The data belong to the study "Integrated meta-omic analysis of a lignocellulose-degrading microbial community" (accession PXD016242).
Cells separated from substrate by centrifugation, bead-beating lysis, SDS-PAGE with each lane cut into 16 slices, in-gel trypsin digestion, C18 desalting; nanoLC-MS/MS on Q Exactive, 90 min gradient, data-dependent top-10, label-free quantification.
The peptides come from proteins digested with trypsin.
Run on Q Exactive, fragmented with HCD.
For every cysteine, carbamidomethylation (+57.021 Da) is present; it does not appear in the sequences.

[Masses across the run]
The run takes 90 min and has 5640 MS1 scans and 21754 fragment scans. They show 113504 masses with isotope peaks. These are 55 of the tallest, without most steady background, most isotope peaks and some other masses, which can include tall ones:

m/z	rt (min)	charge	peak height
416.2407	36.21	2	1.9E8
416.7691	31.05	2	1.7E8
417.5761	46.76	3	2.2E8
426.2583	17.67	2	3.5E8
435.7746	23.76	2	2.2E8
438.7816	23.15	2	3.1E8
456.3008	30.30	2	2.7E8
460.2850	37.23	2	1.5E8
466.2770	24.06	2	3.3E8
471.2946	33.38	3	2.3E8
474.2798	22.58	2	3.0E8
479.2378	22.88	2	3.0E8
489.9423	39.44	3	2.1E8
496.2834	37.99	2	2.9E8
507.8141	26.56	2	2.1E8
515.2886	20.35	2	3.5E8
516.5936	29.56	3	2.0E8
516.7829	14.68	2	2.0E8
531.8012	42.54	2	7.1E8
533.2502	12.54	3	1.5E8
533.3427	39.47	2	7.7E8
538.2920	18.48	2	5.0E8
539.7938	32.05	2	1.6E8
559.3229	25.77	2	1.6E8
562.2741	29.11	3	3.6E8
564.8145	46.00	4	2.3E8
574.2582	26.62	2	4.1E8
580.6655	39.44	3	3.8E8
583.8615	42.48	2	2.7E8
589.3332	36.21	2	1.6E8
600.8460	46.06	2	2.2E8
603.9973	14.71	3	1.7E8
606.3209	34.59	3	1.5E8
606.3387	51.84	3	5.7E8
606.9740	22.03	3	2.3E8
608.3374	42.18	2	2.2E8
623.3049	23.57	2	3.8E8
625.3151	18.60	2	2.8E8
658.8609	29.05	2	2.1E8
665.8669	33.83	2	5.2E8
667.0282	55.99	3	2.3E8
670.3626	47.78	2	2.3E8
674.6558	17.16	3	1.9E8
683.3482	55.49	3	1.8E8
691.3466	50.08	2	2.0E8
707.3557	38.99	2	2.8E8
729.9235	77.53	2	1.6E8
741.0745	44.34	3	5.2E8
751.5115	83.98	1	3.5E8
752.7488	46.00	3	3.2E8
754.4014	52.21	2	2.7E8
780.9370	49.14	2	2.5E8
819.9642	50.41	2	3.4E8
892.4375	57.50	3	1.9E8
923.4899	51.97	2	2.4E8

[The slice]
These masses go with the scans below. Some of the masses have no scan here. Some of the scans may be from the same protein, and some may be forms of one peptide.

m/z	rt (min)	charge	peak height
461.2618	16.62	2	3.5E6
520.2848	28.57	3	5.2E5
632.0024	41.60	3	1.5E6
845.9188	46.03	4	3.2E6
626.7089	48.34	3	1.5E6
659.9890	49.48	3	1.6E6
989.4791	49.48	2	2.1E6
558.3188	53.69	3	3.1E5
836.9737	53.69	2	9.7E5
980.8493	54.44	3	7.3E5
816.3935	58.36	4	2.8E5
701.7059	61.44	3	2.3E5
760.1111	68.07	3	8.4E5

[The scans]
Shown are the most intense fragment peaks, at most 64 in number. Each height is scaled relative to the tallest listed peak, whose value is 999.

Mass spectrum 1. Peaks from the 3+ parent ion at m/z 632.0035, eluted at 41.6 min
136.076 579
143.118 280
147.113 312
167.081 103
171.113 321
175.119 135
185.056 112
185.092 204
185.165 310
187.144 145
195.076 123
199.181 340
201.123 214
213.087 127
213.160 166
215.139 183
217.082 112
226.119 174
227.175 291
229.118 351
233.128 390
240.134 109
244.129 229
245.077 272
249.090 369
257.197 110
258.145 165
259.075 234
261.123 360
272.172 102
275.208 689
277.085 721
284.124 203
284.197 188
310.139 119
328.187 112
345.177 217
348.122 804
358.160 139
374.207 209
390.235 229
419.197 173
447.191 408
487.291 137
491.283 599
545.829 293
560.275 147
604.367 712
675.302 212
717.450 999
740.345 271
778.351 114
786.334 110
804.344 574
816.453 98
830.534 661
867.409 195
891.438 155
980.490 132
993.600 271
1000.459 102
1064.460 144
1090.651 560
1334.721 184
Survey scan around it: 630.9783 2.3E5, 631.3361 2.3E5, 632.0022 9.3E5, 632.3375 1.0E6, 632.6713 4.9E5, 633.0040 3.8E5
Fragment assignments: 147.113 = y1+ +K, 275.208 = y2+ +K, 390.235 = y3+ +D, 491.283 = y4+ +T, 604.367 = y5+ +I, 717.450 = y6+ +L, 830.534 = y7+ +I, 993.600 = y8+ +Y, 1090.651 = y9+ +P, 545.829 = y9++, 1334.721 = y11+ +DE, 277.085 = b2+ +M[Oxidation]E, 348.122 = b3+ +A, 447.191 = b4+ +V, 560.275 = b5+ +L, 675.302 = b6+ +D, 804.344 = b7+ +E, 1064.460 = b9+ +PY, 257.197 = y2-H2O+, 213.087 = b2-CH4SO+, 259.075 = b2-H2O+, 284.124 = b3-CH4SO+, 740.345 = b7-CH4SO+, 786.334 = b7-H2O+, 1000.459 = b9-CH4SO+, 249.090 = a2+, 419.197 = a4+, 143.118 = AV-CO internal, 171.113 = AV internal, 185.165 = VL-CO internal, 187.144 = IT-CO internal, 199.181 = IL-CO internal, 201.123 = LD-CO internal, 213.160 = VL internal, 215.139 = IT internal, 217.082 = TD internal, 227.175 = IL internal, 229.118 = LD internal, 233.128 = PY-CO internal, 244.129 = DK internal, 245.077 = DE internal, 261.123 = PY internal, 284.197 = AVL internal, 328.187 = VLD internal, 345.177 = TDK internal, 358.160 = LDE internal, 374.207 = PYI internal, 487.291 = PYIL internal, 136.076 = imm Y
Proposed peptide: M[Oxidation]EAVLDEPYILITDKK
Confidence: very likely
Alternative assignments: M[Oxidation]EAVLEDPYILITDKK, long shot
More than one peptide fits the precursor and some of the fragments.
Protein: Chaperonin GroEL (groEL, P48212, Acetivibrio thermocellus)

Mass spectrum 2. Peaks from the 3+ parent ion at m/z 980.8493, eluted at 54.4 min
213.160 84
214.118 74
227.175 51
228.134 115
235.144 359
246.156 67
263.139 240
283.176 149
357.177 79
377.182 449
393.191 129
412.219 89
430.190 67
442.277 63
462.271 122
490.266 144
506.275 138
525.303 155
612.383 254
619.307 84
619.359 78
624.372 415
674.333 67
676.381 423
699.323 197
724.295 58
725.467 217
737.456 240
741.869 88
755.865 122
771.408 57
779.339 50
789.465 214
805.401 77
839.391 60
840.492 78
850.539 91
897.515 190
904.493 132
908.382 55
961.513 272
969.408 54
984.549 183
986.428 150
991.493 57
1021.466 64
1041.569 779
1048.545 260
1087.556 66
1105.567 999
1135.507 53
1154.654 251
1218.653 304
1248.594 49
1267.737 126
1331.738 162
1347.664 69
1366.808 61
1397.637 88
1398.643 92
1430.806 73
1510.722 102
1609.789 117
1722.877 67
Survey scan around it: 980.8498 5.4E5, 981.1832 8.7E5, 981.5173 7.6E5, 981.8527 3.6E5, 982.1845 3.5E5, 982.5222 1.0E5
Fragment assignments: 246.156 = y2+ +AR, 393.191 = y3+ +M[Oxidation], 506.275 = y4+ +I, 619.359 = y5+ +L, 676.381 = y6+ +G, 789.465 = y7+ +I, 904.493 = y8+ +D, 961.513 = y9+ +G, 1048.545 = y10+ +S, 1105.567 = y11+ +G, 1218.653 = y12+ +L, 1331.738 = y13+ +I, 1430.806 = y14+ +V, 986.428 = b8+, 1397.637 = b12+, 699.323 = b12++, 1510.722 = b13+ +I, 755.865 = b13++, 1609.789 = b14+ +V, 805.401 = b14++, 1722.877 = b15+ +I, 442.277 = y4-CH4SO+, 612.383 = y6-CH4SO+, 725.467 = y7-CH4SO+, 840.492 = y8-CH4SO+, 897.515 = y9-CH4SO+, 984.549 = y10-CH4SO+, 1041.569 = y11-CH4SO+, 1087.556 = y11-H2O+, 1154.654 = y12-CH4SO+, 1267.737 = y13-CH4SO+, 1366.808 = y14-CH4SO+, 969.408 = b8-NH3+, 213.160 = IV internal, 214.118 = VN internal, 227.175 = IL internal, 228.134 = NI internal, 283.176 = PGK internal, 357.177 = NIE internal, 412.219 = PGKE internal, 525.303 = PGKEI internal, 624.372 = PGKEIV internal, 1398.643 = b12+ M+1
Proposed peptide: FVNIEGYM[Dioxidation]PGKEIVILGSGDIGLIM[Oxidation]AR
Confidence: very likely
Protein: FAD-dependent pyridine nucleotide-disulfide oxidoreductase (TEPIRE1_0626, F4LVR4, Tepidanaerobacter acetatoxydans)

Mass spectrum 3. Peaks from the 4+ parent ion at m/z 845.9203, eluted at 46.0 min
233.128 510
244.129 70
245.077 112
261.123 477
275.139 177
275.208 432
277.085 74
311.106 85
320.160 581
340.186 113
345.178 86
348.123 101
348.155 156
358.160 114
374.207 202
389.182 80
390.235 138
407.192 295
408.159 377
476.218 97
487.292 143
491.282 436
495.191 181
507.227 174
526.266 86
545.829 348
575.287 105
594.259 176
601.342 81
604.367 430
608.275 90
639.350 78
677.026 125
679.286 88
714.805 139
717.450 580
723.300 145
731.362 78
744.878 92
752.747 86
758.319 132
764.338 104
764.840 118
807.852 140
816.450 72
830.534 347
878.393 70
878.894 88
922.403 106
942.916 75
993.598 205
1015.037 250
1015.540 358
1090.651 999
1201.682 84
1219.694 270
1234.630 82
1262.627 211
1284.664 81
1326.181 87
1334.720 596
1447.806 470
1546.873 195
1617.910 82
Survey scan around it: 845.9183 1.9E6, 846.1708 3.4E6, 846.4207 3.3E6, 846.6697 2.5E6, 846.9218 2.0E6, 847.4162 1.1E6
Compared with scan 1, the neutral mass is about 1486.66 Da heavier. Recurring here: scan 1's y4+, y5+, y6+, y7+, y8+, y9+, y9++ and y11+.
Fragment assignments: 275.208 = y2+ +KK, 390.235 = y3+ +D, 491.282 = y4+ +T, 604.367 = y5+ +I, 717.450 = y6+ +L, 830.534 = y7+ +I, 993.598 = y8+ +Y, 1090.651 = y9+ +P, 545.829 = y9++, 1219.694 = y10+ +E, 1334.720 = y11+ +D, 1447.806 = y12+ +L, 1546.873 = y13+ +V, 1617.910 = y14+ +A, 1234.630 = y21++, 320.160 = b3+ +GYV, 407.192 = b4+ +S, 1201.682 = y10-H2O+, 601.342 = y10-H2O++, 389.182 = b4-H2O+, 233.128 = PY-CO internal, 244.129 = DK internal, 245.077 = DE internal, 261.123 = PY internal, 277.085 = M[Oxidation]E internal, 311.106 = YM[Oxidation] internal, 345.178 = TDK internal, 348.123 = M[Oxidation]EA internal, 348.155 = SPY internal, 358.160 = LDE internal, 374.207 = PYI internal, 408.159 = PYM[Oxidation] internal, 476.218 = KM[Oxidation]EA internal, 487.292 = PYIL internal, 495.191 = SPYM[Oxidation] internal, 507.227 = PYM[Oxidation]V internal, 608.275 = PYM[Oxidation]VT internal, 723.300 = PYM[Oxidation]VTD internal
Proposed peptide: GYVSPYM[Oxidation]VTDTEKM[Oxidation]EAVLDEPYILITDKK
Confidence: near certain
Protein: Chaperonin GroEL (groEL, P48212, Acetivibrio thermocellus)

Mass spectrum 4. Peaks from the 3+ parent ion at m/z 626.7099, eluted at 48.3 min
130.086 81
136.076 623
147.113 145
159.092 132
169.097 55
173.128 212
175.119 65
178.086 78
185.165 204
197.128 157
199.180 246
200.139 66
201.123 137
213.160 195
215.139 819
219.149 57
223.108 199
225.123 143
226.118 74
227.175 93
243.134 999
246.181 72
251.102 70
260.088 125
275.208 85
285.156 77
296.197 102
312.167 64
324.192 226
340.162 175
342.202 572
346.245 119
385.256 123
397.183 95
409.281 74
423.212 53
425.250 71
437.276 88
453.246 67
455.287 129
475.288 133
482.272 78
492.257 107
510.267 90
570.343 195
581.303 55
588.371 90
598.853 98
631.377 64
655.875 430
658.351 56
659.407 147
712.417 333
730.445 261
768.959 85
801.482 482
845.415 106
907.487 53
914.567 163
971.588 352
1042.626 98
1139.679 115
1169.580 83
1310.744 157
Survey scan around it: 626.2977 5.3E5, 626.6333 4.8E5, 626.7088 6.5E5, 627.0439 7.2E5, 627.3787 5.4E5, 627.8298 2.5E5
Fragment assignments: 147.113 = y1+ +K, 275.208 = y2+ +K, 346.245 = y3+ +A, 475.288 = y4+ +E, 588.371 = y5+ +I, 659.407 = y6+ +A, 730.445 = y7+ +A, 801.482 = y8+ +A, 914.567 = y9+ +L, 971.588 = y10+ +G, 1042.626 = y11+ +A, 1139.679 = y12+ +P, 570.343 = y12++, 598.853 = y13++ +G, 1310.744 = y15+ +GG, 655.875 = y15++, 712.417 = y16++ +I, 768.959 = y17++ +I, 243.134 = b2+ +EL, 342.202 = b3+ +V, 455.287 = b4+ +I, 130.086 = y1-NH3+, 225.123 = b2-H2O+, 324.192 = b3-H2O+, 437.276 = b4-H2O+, 215.139 = a2+, 169.097 = PA internal, 185.165 = LV-CO internal, 199.180 = II-CO internal, 200.139 = AK internal, 213.160 = LV internal, 226.118 = GPA internal, 227.175 = II internal, 285.156 = IGGG internal
Proposed peptide: ELVIIGGGPAGLAAAIEAKK
Confidence: near certain
Protein: FAD-dependent pyridine nucleotide-disulfide oxidoreductase (TEPIRE1_0626, F4LVR4, Tepidanaerobacter acetatoxydans)

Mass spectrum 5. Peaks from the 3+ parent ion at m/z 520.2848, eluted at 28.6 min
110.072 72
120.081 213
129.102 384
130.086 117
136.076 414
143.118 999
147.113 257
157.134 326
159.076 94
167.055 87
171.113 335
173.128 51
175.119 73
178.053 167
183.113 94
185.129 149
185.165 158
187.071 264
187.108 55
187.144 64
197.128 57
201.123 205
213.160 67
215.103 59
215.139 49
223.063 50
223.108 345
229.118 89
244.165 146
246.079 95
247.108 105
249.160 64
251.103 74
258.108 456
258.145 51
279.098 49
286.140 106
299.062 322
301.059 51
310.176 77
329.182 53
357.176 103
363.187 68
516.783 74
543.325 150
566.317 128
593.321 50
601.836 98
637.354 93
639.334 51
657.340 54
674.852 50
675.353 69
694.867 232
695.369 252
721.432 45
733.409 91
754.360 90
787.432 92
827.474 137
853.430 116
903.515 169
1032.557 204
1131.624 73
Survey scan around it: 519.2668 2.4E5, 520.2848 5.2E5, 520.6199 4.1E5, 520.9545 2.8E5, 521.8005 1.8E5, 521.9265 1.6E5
Fragment assignments: 147.113 = y1+ +K, 363.187 = y3+ +SQ[Deamidated], 733.409 = y6+ +KEI, 903.515 = y8+ +GI, 1032.557 = y9+ +E, 516.783 = y9++, 1131.624 = y10+ +V, 566.317 = y10++, 601.836 = y11++ +A, 637.354 = y12++ +A, 694.867 = y13++ +D, 171.113 = b2+ +AV, 286.140 = b3+ +D, 357.176 = b4+ +A, 129.102 = y1-H2O+, 130.086 = y1-NH3+, 593.321 = y11-NH3++, 143.118 = a2+, 258.145 = a3+, 329.182 = a4+, 258.108 = DAA internal, 695.369 = y13++ M+1
Proposed peptide: AVDAAVEGIKEISQ[Deamidated]K
Confidence: near certain
Protein: Chaperonin GroEL (groEL, P48212, Acetivibrio thermocellus)

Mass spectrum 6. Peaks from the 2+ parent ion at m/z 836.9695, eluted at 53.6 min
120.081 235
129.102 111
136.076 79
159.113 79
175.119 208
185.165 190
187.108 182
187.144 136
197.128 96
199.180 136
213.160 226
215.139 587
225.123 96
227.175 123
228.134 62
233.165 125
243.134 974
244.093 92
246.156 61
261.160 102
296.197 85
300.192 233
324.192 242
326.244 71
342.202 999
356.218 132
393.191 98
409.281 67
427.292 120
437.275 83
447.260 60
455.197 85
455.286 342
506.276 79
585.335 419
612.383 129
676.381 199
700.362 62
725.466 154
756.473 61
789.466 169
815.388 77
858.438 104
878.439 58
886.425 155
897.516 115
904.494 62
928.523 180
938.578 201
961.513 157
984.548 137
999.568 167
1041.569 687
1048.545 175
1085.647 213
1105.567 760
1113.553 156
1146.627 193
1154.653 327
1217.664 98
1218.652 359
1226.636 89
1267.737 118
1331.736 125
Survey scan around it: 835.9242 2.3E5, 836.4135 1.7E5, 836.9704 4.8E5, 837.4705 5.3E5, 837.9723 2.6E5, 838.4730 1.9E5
Compared with scan 2, this peptide measures about 1267.60 Da lighter. Recurring here: scan 2's y6+, y7+, y8+, y9+, y10+, y11+, y12+ and y13+. Shifted by that mass: that scan's b15+ to 455.286 (b4+ here).
Fragment assignments: 175.119 = y1+ +R, 246.156 = y2+ +A, 393.191 = y3+ +M[Oxidation], 506.276 = y4+ +I, 676.381 = y6+ +GL, 789.466 = y7+ +I, 904.494 = y8+ +D, 961.513 = y9+ +G, 1048.545 = y10+ +S, 1105.567 = y11+ +G, 1218.652 = y12+ +L, 1331.736 = y13+ +I, 243.134 = b2+ +EI, 342.202 = b3+ +V, 455.286 = b4+ +I, 612.383 = y6-CH4SO+, 725.466 = y7-CH4SO+, 897.516 = y9-CH4SO+, 984.548 = y10-CH4SO+, 1041.569 = y11-CH4SO+, 1154.653 = y12-CH4SO+, 1267.737 = y13-CH4SO+, 225.123 = b2-H2O+, 324.192 = b3-H2O+, 437.275 = b4-H2O+, 215.139 = a2+, 427.292 = a4+, 185.165 = IV-CO internal, 199.180 = IL-CO internal, 213.160 = IV internal, 227.175 = IL internal, 326.244 = IVI internal
Proposed peptide: EIVILGSGDIGLIM[Oxidation]AR
Confidence: near certain
Protein: FAD-dependent pyridine nucleotide-disulfide oxidoreductase (TEPIRE1_0626, F4LVR4, Tepidanaerobacter acetatoxydans)

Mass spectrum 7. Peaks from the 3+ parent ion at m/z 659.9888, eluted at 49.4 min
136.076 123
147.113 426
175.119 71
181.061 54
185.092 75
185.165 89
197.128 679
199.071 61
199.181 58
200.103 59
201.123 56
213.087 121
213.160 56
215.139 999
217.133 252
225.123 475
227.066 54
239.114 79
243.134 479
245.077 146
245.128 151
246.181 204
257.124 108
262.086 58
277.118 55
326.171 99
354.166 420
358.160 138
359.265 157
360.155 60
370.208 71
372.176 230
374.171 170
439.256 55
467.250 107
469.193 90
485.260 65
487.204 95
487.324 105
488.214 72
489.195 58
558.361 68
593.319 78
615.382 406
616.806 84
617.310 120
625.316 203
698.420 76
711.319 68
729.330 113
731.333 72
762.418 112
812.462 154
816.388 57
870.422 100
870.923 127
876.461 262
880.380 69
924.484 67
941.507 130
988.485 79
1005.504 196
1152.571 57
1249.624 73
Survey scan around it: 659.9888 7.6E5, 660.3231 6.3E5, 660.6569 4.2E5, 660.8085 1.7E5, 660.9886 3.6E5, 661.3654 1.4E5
Fragment assignments: 147.113 = y1+ +K, 246.181 = y2+ +V, 359.265 = y3+ +L, 487.324 = y4+ +Q, 558.361 = y5+ +A, 615.382 = y6+ +G, 762.418 = y7+ +M[Oxidation], 876.461 = y8+ +N, 1005.504 = y9+ +E, 1152.571 = y10+ +F, 1249.624 = y11+ +P, 625.316 = y11++, 243.134 = b2+ +EI, 372.176 = b3+ +E, 485.260 = b4+ +L, 729.330 = b6+ +ED, 698.420 = y7-CH4SO+, 812.462 = y8-CH4SO+, 941.507 = y9-CH4SO+, 988.485 = y9-NH3+, 593.319 = y11-CH4SO++, 616.806 = y11-NH3++, 225.123 = b2-H2O+, 354.166 = b3-H2O+, 467.250 = b4-H2O+, 711.319 = b6-H2O+, 215.139 = a2+, 185.092 = DP-CO internal, 185.165 = LV-CO internal, 200.103 = AQ internal, 213.087 = DP internal, 213.160 = LV internal, 217.133 = PF-CO internal, 227.066 = ED-H2O internal, 245.077 = ED internal, 245.128 = PF internal, 257.124 = GAQ internal, 262.086 = NM[Oxidation] internal, 277.118 = FE internal, 358.160 = LED internal, 360.155 = DPF internal, 370.208 = GAQL internal, 374.171 = PFE internal, 487.204 = ELED internal, 488.214 = PFEN internal, 489.195 = EDPF internal, 617.310 = y11-NH3++ M+1
Proposed peptide: EIELEDPFENM[Oxidation]GAQLVK
Confidence: near certain
Protein: Chaperonin GroEL (groEL, P48212, Acetivibrio thermocellus)

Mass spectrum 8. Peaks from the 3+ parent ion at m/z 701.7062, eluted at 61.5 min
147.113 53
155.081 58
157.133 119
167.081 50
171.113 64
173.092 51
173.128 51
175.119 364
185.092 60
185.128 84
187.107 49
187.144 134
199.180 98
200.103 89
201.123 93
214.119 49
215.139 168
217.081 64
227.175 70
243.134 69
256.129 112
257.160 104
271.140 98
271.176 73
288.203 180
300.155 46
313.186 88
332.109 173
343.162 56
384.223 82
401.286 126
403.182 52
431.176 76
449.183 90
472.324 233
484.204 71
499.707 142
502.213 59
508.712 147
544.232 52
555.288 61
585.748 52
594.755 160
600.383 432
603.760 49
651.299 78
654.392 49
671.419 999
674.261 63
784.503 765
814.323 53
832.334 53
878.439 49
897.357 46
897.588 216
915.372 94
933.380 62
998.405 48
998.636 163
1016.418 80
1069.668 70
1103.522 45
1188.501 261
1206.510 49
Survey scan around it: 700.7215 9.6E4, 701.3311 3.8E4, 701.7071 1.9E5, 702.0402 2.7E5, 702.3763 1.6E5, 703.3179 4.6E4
Fragment assignments: 175.119 = y1+ +R, 288.203 = y2+ +I, 401.286 = y3+ +I, 472.324 = y4+ +A, 600.383 = y5+ +Q, 671.419 = y6+ +A, 784.503 = y7+ +L, 897.588 = y8+ +L, 998.636 = y9+ +T, 1069.668 = y10+ +A, 217.081 = b2+ +TN[Deamidated], 332.109 = b3+ +D, 431.176 = b4+ +V, 502.213 = b5+ +A, 674.261 = b7+ +GD, 832.334 = b9+ +GT, 933.380 = b10+ +T, 1206.510 = b13+ +TAT, 271.176 = y2-NH3+, 654.392 = y6-NH3+, 484.204 = b5-H2O+, 814.323 = b9-H2O+, 915.372 = b10-H2O+, 1016.418 = b11-H2O+, 1188.501 = b13-H2O+, 403.182 = a4+, 155.081 = TA-H2O internal, 157.133 = LA-CO internal, 171.113 = VA internal, 173.092 = TA internal, 185.128 = LA internal, 187.144 = TL-CO internal, 199.180 = LL-CO internal, 200.103 = AQ internal, 215.139 = TL internal, 227.175 = LL internal, 271.140 = AQA internal, 313.186 = LAQ internal, 343.162 = DVAG internal, 384.223 = LAQA internal
Proposed peptide: TN[Deamidated]DVAGDGTTTATLLAQAIIR
Confidence: near certain
Protein: Chaperonin GroEL (groEL, P48212, Acetivibrio thermocellus)

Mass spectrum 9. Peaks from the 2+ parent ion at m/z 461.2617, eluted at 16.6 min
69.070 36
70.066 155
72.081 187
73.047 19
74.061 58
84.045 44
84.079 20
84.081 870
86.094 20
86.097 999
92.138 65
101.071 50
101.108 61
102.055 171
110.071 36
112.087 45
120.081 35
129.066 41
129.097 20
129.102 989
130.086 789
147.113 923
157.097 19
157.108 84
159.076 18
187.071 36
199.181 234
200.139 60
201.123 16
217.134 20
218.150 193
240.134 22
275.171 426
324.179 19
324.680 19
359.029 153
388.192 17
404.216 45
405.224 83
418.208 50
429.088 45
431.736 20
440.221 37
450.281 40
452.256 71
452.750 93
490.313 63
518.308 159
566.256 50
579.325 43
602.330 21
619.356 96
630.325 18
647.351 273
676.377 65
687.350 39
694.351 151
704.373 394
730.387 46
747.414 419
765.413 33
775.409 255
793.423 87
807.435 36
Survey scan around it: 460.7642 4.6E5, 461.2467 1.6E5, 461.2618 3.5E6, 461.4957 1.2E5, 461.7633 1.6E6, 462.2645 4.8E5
Fragment assignments: 147.113 = y1+ +K, 218.150 = y2+ +A, 275.171 = y3+ +G, 404.216 = y4+ +E, 765.413 = y7+ +FTL, 405.224 = b3+ +RFT, 518.308 = b4+ +L, 647.351 = b5+ +E, 324.179 = b5++, 704.373 = b6+ +G, 775.409 = b7+ +A, 129.102 = y1-H2O+, 130.086 = y1-NH3+, 200.139 = y2-H2O+, 201.123 = y2-NH3+, 630.325 = b5-NH3+, 687.350 = b6-NH3+, 490.313 = a4+, 619.356 = a5+, 676.377 = a6+, 747.414 = a7+, 452.256 = precursor-H2O++, 452.750 = precursor-NH3++, 101.071 = GA-CO internal, 129.066 = GA internal, 159.076 = EG-CO internal, 187.071 = EG internal, 74.061 = imm T, 84.045 = imm E-H2O, 84.081 = imm K-NH3, 86.097 = imm L/I, 101.108 = imm K, 102.055 = imm E, 112.087 = imm R-NH3, 120.081 = imm F
Proposed peptide: RFTLEGAK
Confidence: near certain
Protein: FAD-dependent pyridine nucleotide-disulfide oxidoreductase (TEPIRE1_0626, F4LVR4, Tepidanaerobacter acetatoxydans)

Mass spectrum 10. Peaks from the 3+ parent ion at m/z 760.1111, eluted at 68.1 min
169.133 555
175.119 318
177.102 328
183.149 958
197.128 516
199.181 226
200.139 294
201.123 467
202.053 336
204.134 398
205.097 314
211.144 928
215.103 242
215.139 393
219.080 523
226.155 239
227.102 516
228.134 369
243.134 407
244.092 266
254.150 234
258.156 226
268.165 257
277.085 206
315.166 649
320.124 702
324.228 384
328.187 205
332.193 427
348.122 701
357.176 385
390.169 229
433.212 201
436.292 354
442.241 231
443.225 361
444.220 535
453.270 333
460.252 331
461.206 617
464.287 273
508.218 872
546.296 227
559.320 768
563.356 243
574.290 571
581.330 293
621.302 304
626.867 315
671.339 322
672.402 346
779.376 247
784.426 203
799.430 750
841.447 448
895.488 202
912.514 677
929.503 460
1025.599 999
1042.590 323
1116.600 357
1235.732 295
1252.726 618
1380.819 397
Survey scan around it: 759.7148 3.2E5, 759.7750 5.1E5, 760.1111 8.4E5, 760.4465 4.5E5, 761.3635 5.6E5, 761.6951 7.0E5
Fragment assignments: 204.134 = y2+ +GK, 332.193 = y3+ +Q, 460.252 = y4+ +Q, 559.320 = y5+ +V, 672.402 = y6+ +I, 929.503 = y8+ +EQ, 1042.590 = y9+ +L, 1252.726 = y11+ +PL, 626.867 = y11++, 799.430 = b7+, 912.514 = b8+ +I, 1025.599 = b9+ +L, 1235.732 = b11+ +PL, 315.166 = y3-NH3+, 442.241 = y4-H2O+, 443.225 = y4-NH3+, 895.488 = b8-NH3+, 324.228 = ILP internal, 357.176 = IQD internal, 453.270 = PLLE internal, 581.330 = PLLEQ internal
Proposed peptide: KISNIQDILPLLEQIVQQGK at M+1
Confidence: near certain
Protein: Chaperonin GroEL (groEL, P48212, Acetivibrio thermocellus)

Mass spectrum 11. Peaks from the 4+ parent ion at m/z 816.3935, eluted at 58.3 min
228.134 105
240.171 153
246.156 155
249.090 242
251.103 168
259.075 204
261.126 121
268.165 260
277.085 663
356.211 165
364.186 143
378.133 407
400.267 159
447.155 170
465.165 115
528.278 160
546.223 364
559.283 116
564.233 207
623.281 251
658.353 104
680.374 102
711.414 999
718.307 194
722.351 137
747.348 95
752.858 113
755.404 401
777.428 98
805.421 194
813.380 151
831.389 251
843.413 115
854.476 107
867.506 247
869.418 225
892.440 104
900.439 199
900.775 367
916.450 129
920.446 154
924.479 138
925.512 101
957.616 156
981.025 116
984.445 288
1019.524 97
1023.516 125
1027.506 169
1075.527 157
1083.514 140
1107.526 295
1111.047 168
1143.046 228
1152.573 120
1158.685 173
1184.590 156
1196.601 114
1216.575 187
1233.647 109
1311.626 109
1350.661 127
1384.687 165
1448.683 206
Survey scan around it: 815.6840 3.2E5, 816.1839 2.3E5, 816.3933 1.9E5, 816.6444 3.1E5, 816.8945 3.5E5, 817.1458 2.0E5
Fragment assignments: 623.281 = y5+, 722.351 = y6+ +V, 869.418 = y7+ +F, 984.445 = y8+ +D, 1083.514 = y9+ +V, 1196.601 = y10+ +L, 1311.626 = y11+ +D, 1448.683 = y12+ +H, 892.440 = y15++ +VHV, 1027.506 = y18++ +GNV, 1107.526 = y19++ +C, 1143.046 = y20++ +A, 1216.575 = y21++ +F, 900.439 = y24+++ +PGI, 277.085 = b2+ +M[Oxidation]E, 378.133 = b3+ +T, 465.165 = b4+ +S, 564.233 = b5+ +V, 718.307 = b7+ +PG, 831.389 = b8+ +I, 259.075 = b2-H2O+, 447.155 = b4-H2O+, 546.223 = b5-H2O+, 813.380 = b8-H2O+, 249.090 = a2+, 268.165 = PGI internal, 900.775 = y24+++ M+1
Proposed peptide: M[Oxidation]ETSVPGIFACGNVVHVHDLVDFVTMESR
Confidence: near certain
Protein: FAD-dependent pyridine nucleotide-disulfide oxidoreductase (TEPIRE1_0626, F4LVR4, Tepidanaerobacter acetatoxydans)

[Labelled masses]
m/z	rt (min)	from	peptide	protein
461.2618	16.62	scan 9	RFTLEGAK	FAD-dependent pyridine nucleotide-disulfide oxidoreductase (F4LVR4)
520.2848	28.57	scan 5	AVDAAVEGIKEISQ[Deamidated]K	groEL
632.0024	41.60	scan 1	M[Oxidation]EAVLDEPYILITDKK	groEL
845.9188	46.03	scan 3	GYVSPYM[Oxidation]VTDTEKM[Oxidation]EAVLDEPYILITDKK	groEL
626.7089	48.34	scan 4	ELVIIGGGPAGLAAAIEAKK	FAD-dependent pyridine nucleotide-disulfide oxidoreductase (F4LVR4)
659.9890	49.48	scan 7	EIELEDPFENM[Oxidation]GAQLVK	groEL
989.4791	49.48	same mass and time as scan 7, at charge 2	EIELEDPFENM[Oxidation]GAQLVK	groEL
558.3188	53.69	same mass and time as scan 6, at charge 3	EIVILGSGDIGLIM[Oxidation]AR	FAD-dependent pyridine nucleotide-disulfide oxidoreductase (F4LVR4)
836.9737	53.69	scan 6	EIVILGSGDIGLIM[Oxidation]AR	FAD-dependent pyridine nucleotide-disulfide oxidoreductase (F4LVR4)
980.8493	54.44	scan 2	FVNIEGYM[Dioxidation]PGKEIVILGSGDIGLIM[Oxidation]AR	FAD-dependent pyridine nucleotide-disulfide oxidoreductase (F4LVR4)
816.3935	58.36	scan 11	M[Oxidation]ETSVPGIFACGNVVHVHDLVDFVTMESR	FAD-dependent pyridine nucleotide-disulfide oxidoreductase (F4LVR4)
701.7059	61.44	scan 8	TN[Deamidated]DVAGDGTTTATLLAQAIIR	groEL
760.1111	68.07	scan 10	KISNIQDILPLLEQIVQQGK at M+1	groEL

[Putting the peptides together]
- Scans 1, 3, 5, 7, 8 and 10: 6 peptides of Chaperonin GroEL (groEL, P48212, Acetivibrio thermocellus). These scans cover residues 58-74, 80-100, 122-136 and 196-243 of its 541 residues.
- Scans 2, 4, 6, 9 and 11: 5 peptides of FAD-dependent pyridine nucleotide-disulfide oxidoreductase (TEPIRE1_0626, F4LVR4, Tepidanaerobacter acetatoxydans). These scans cover residues 5-24, 145-179 and 283-311 of its 425 residues.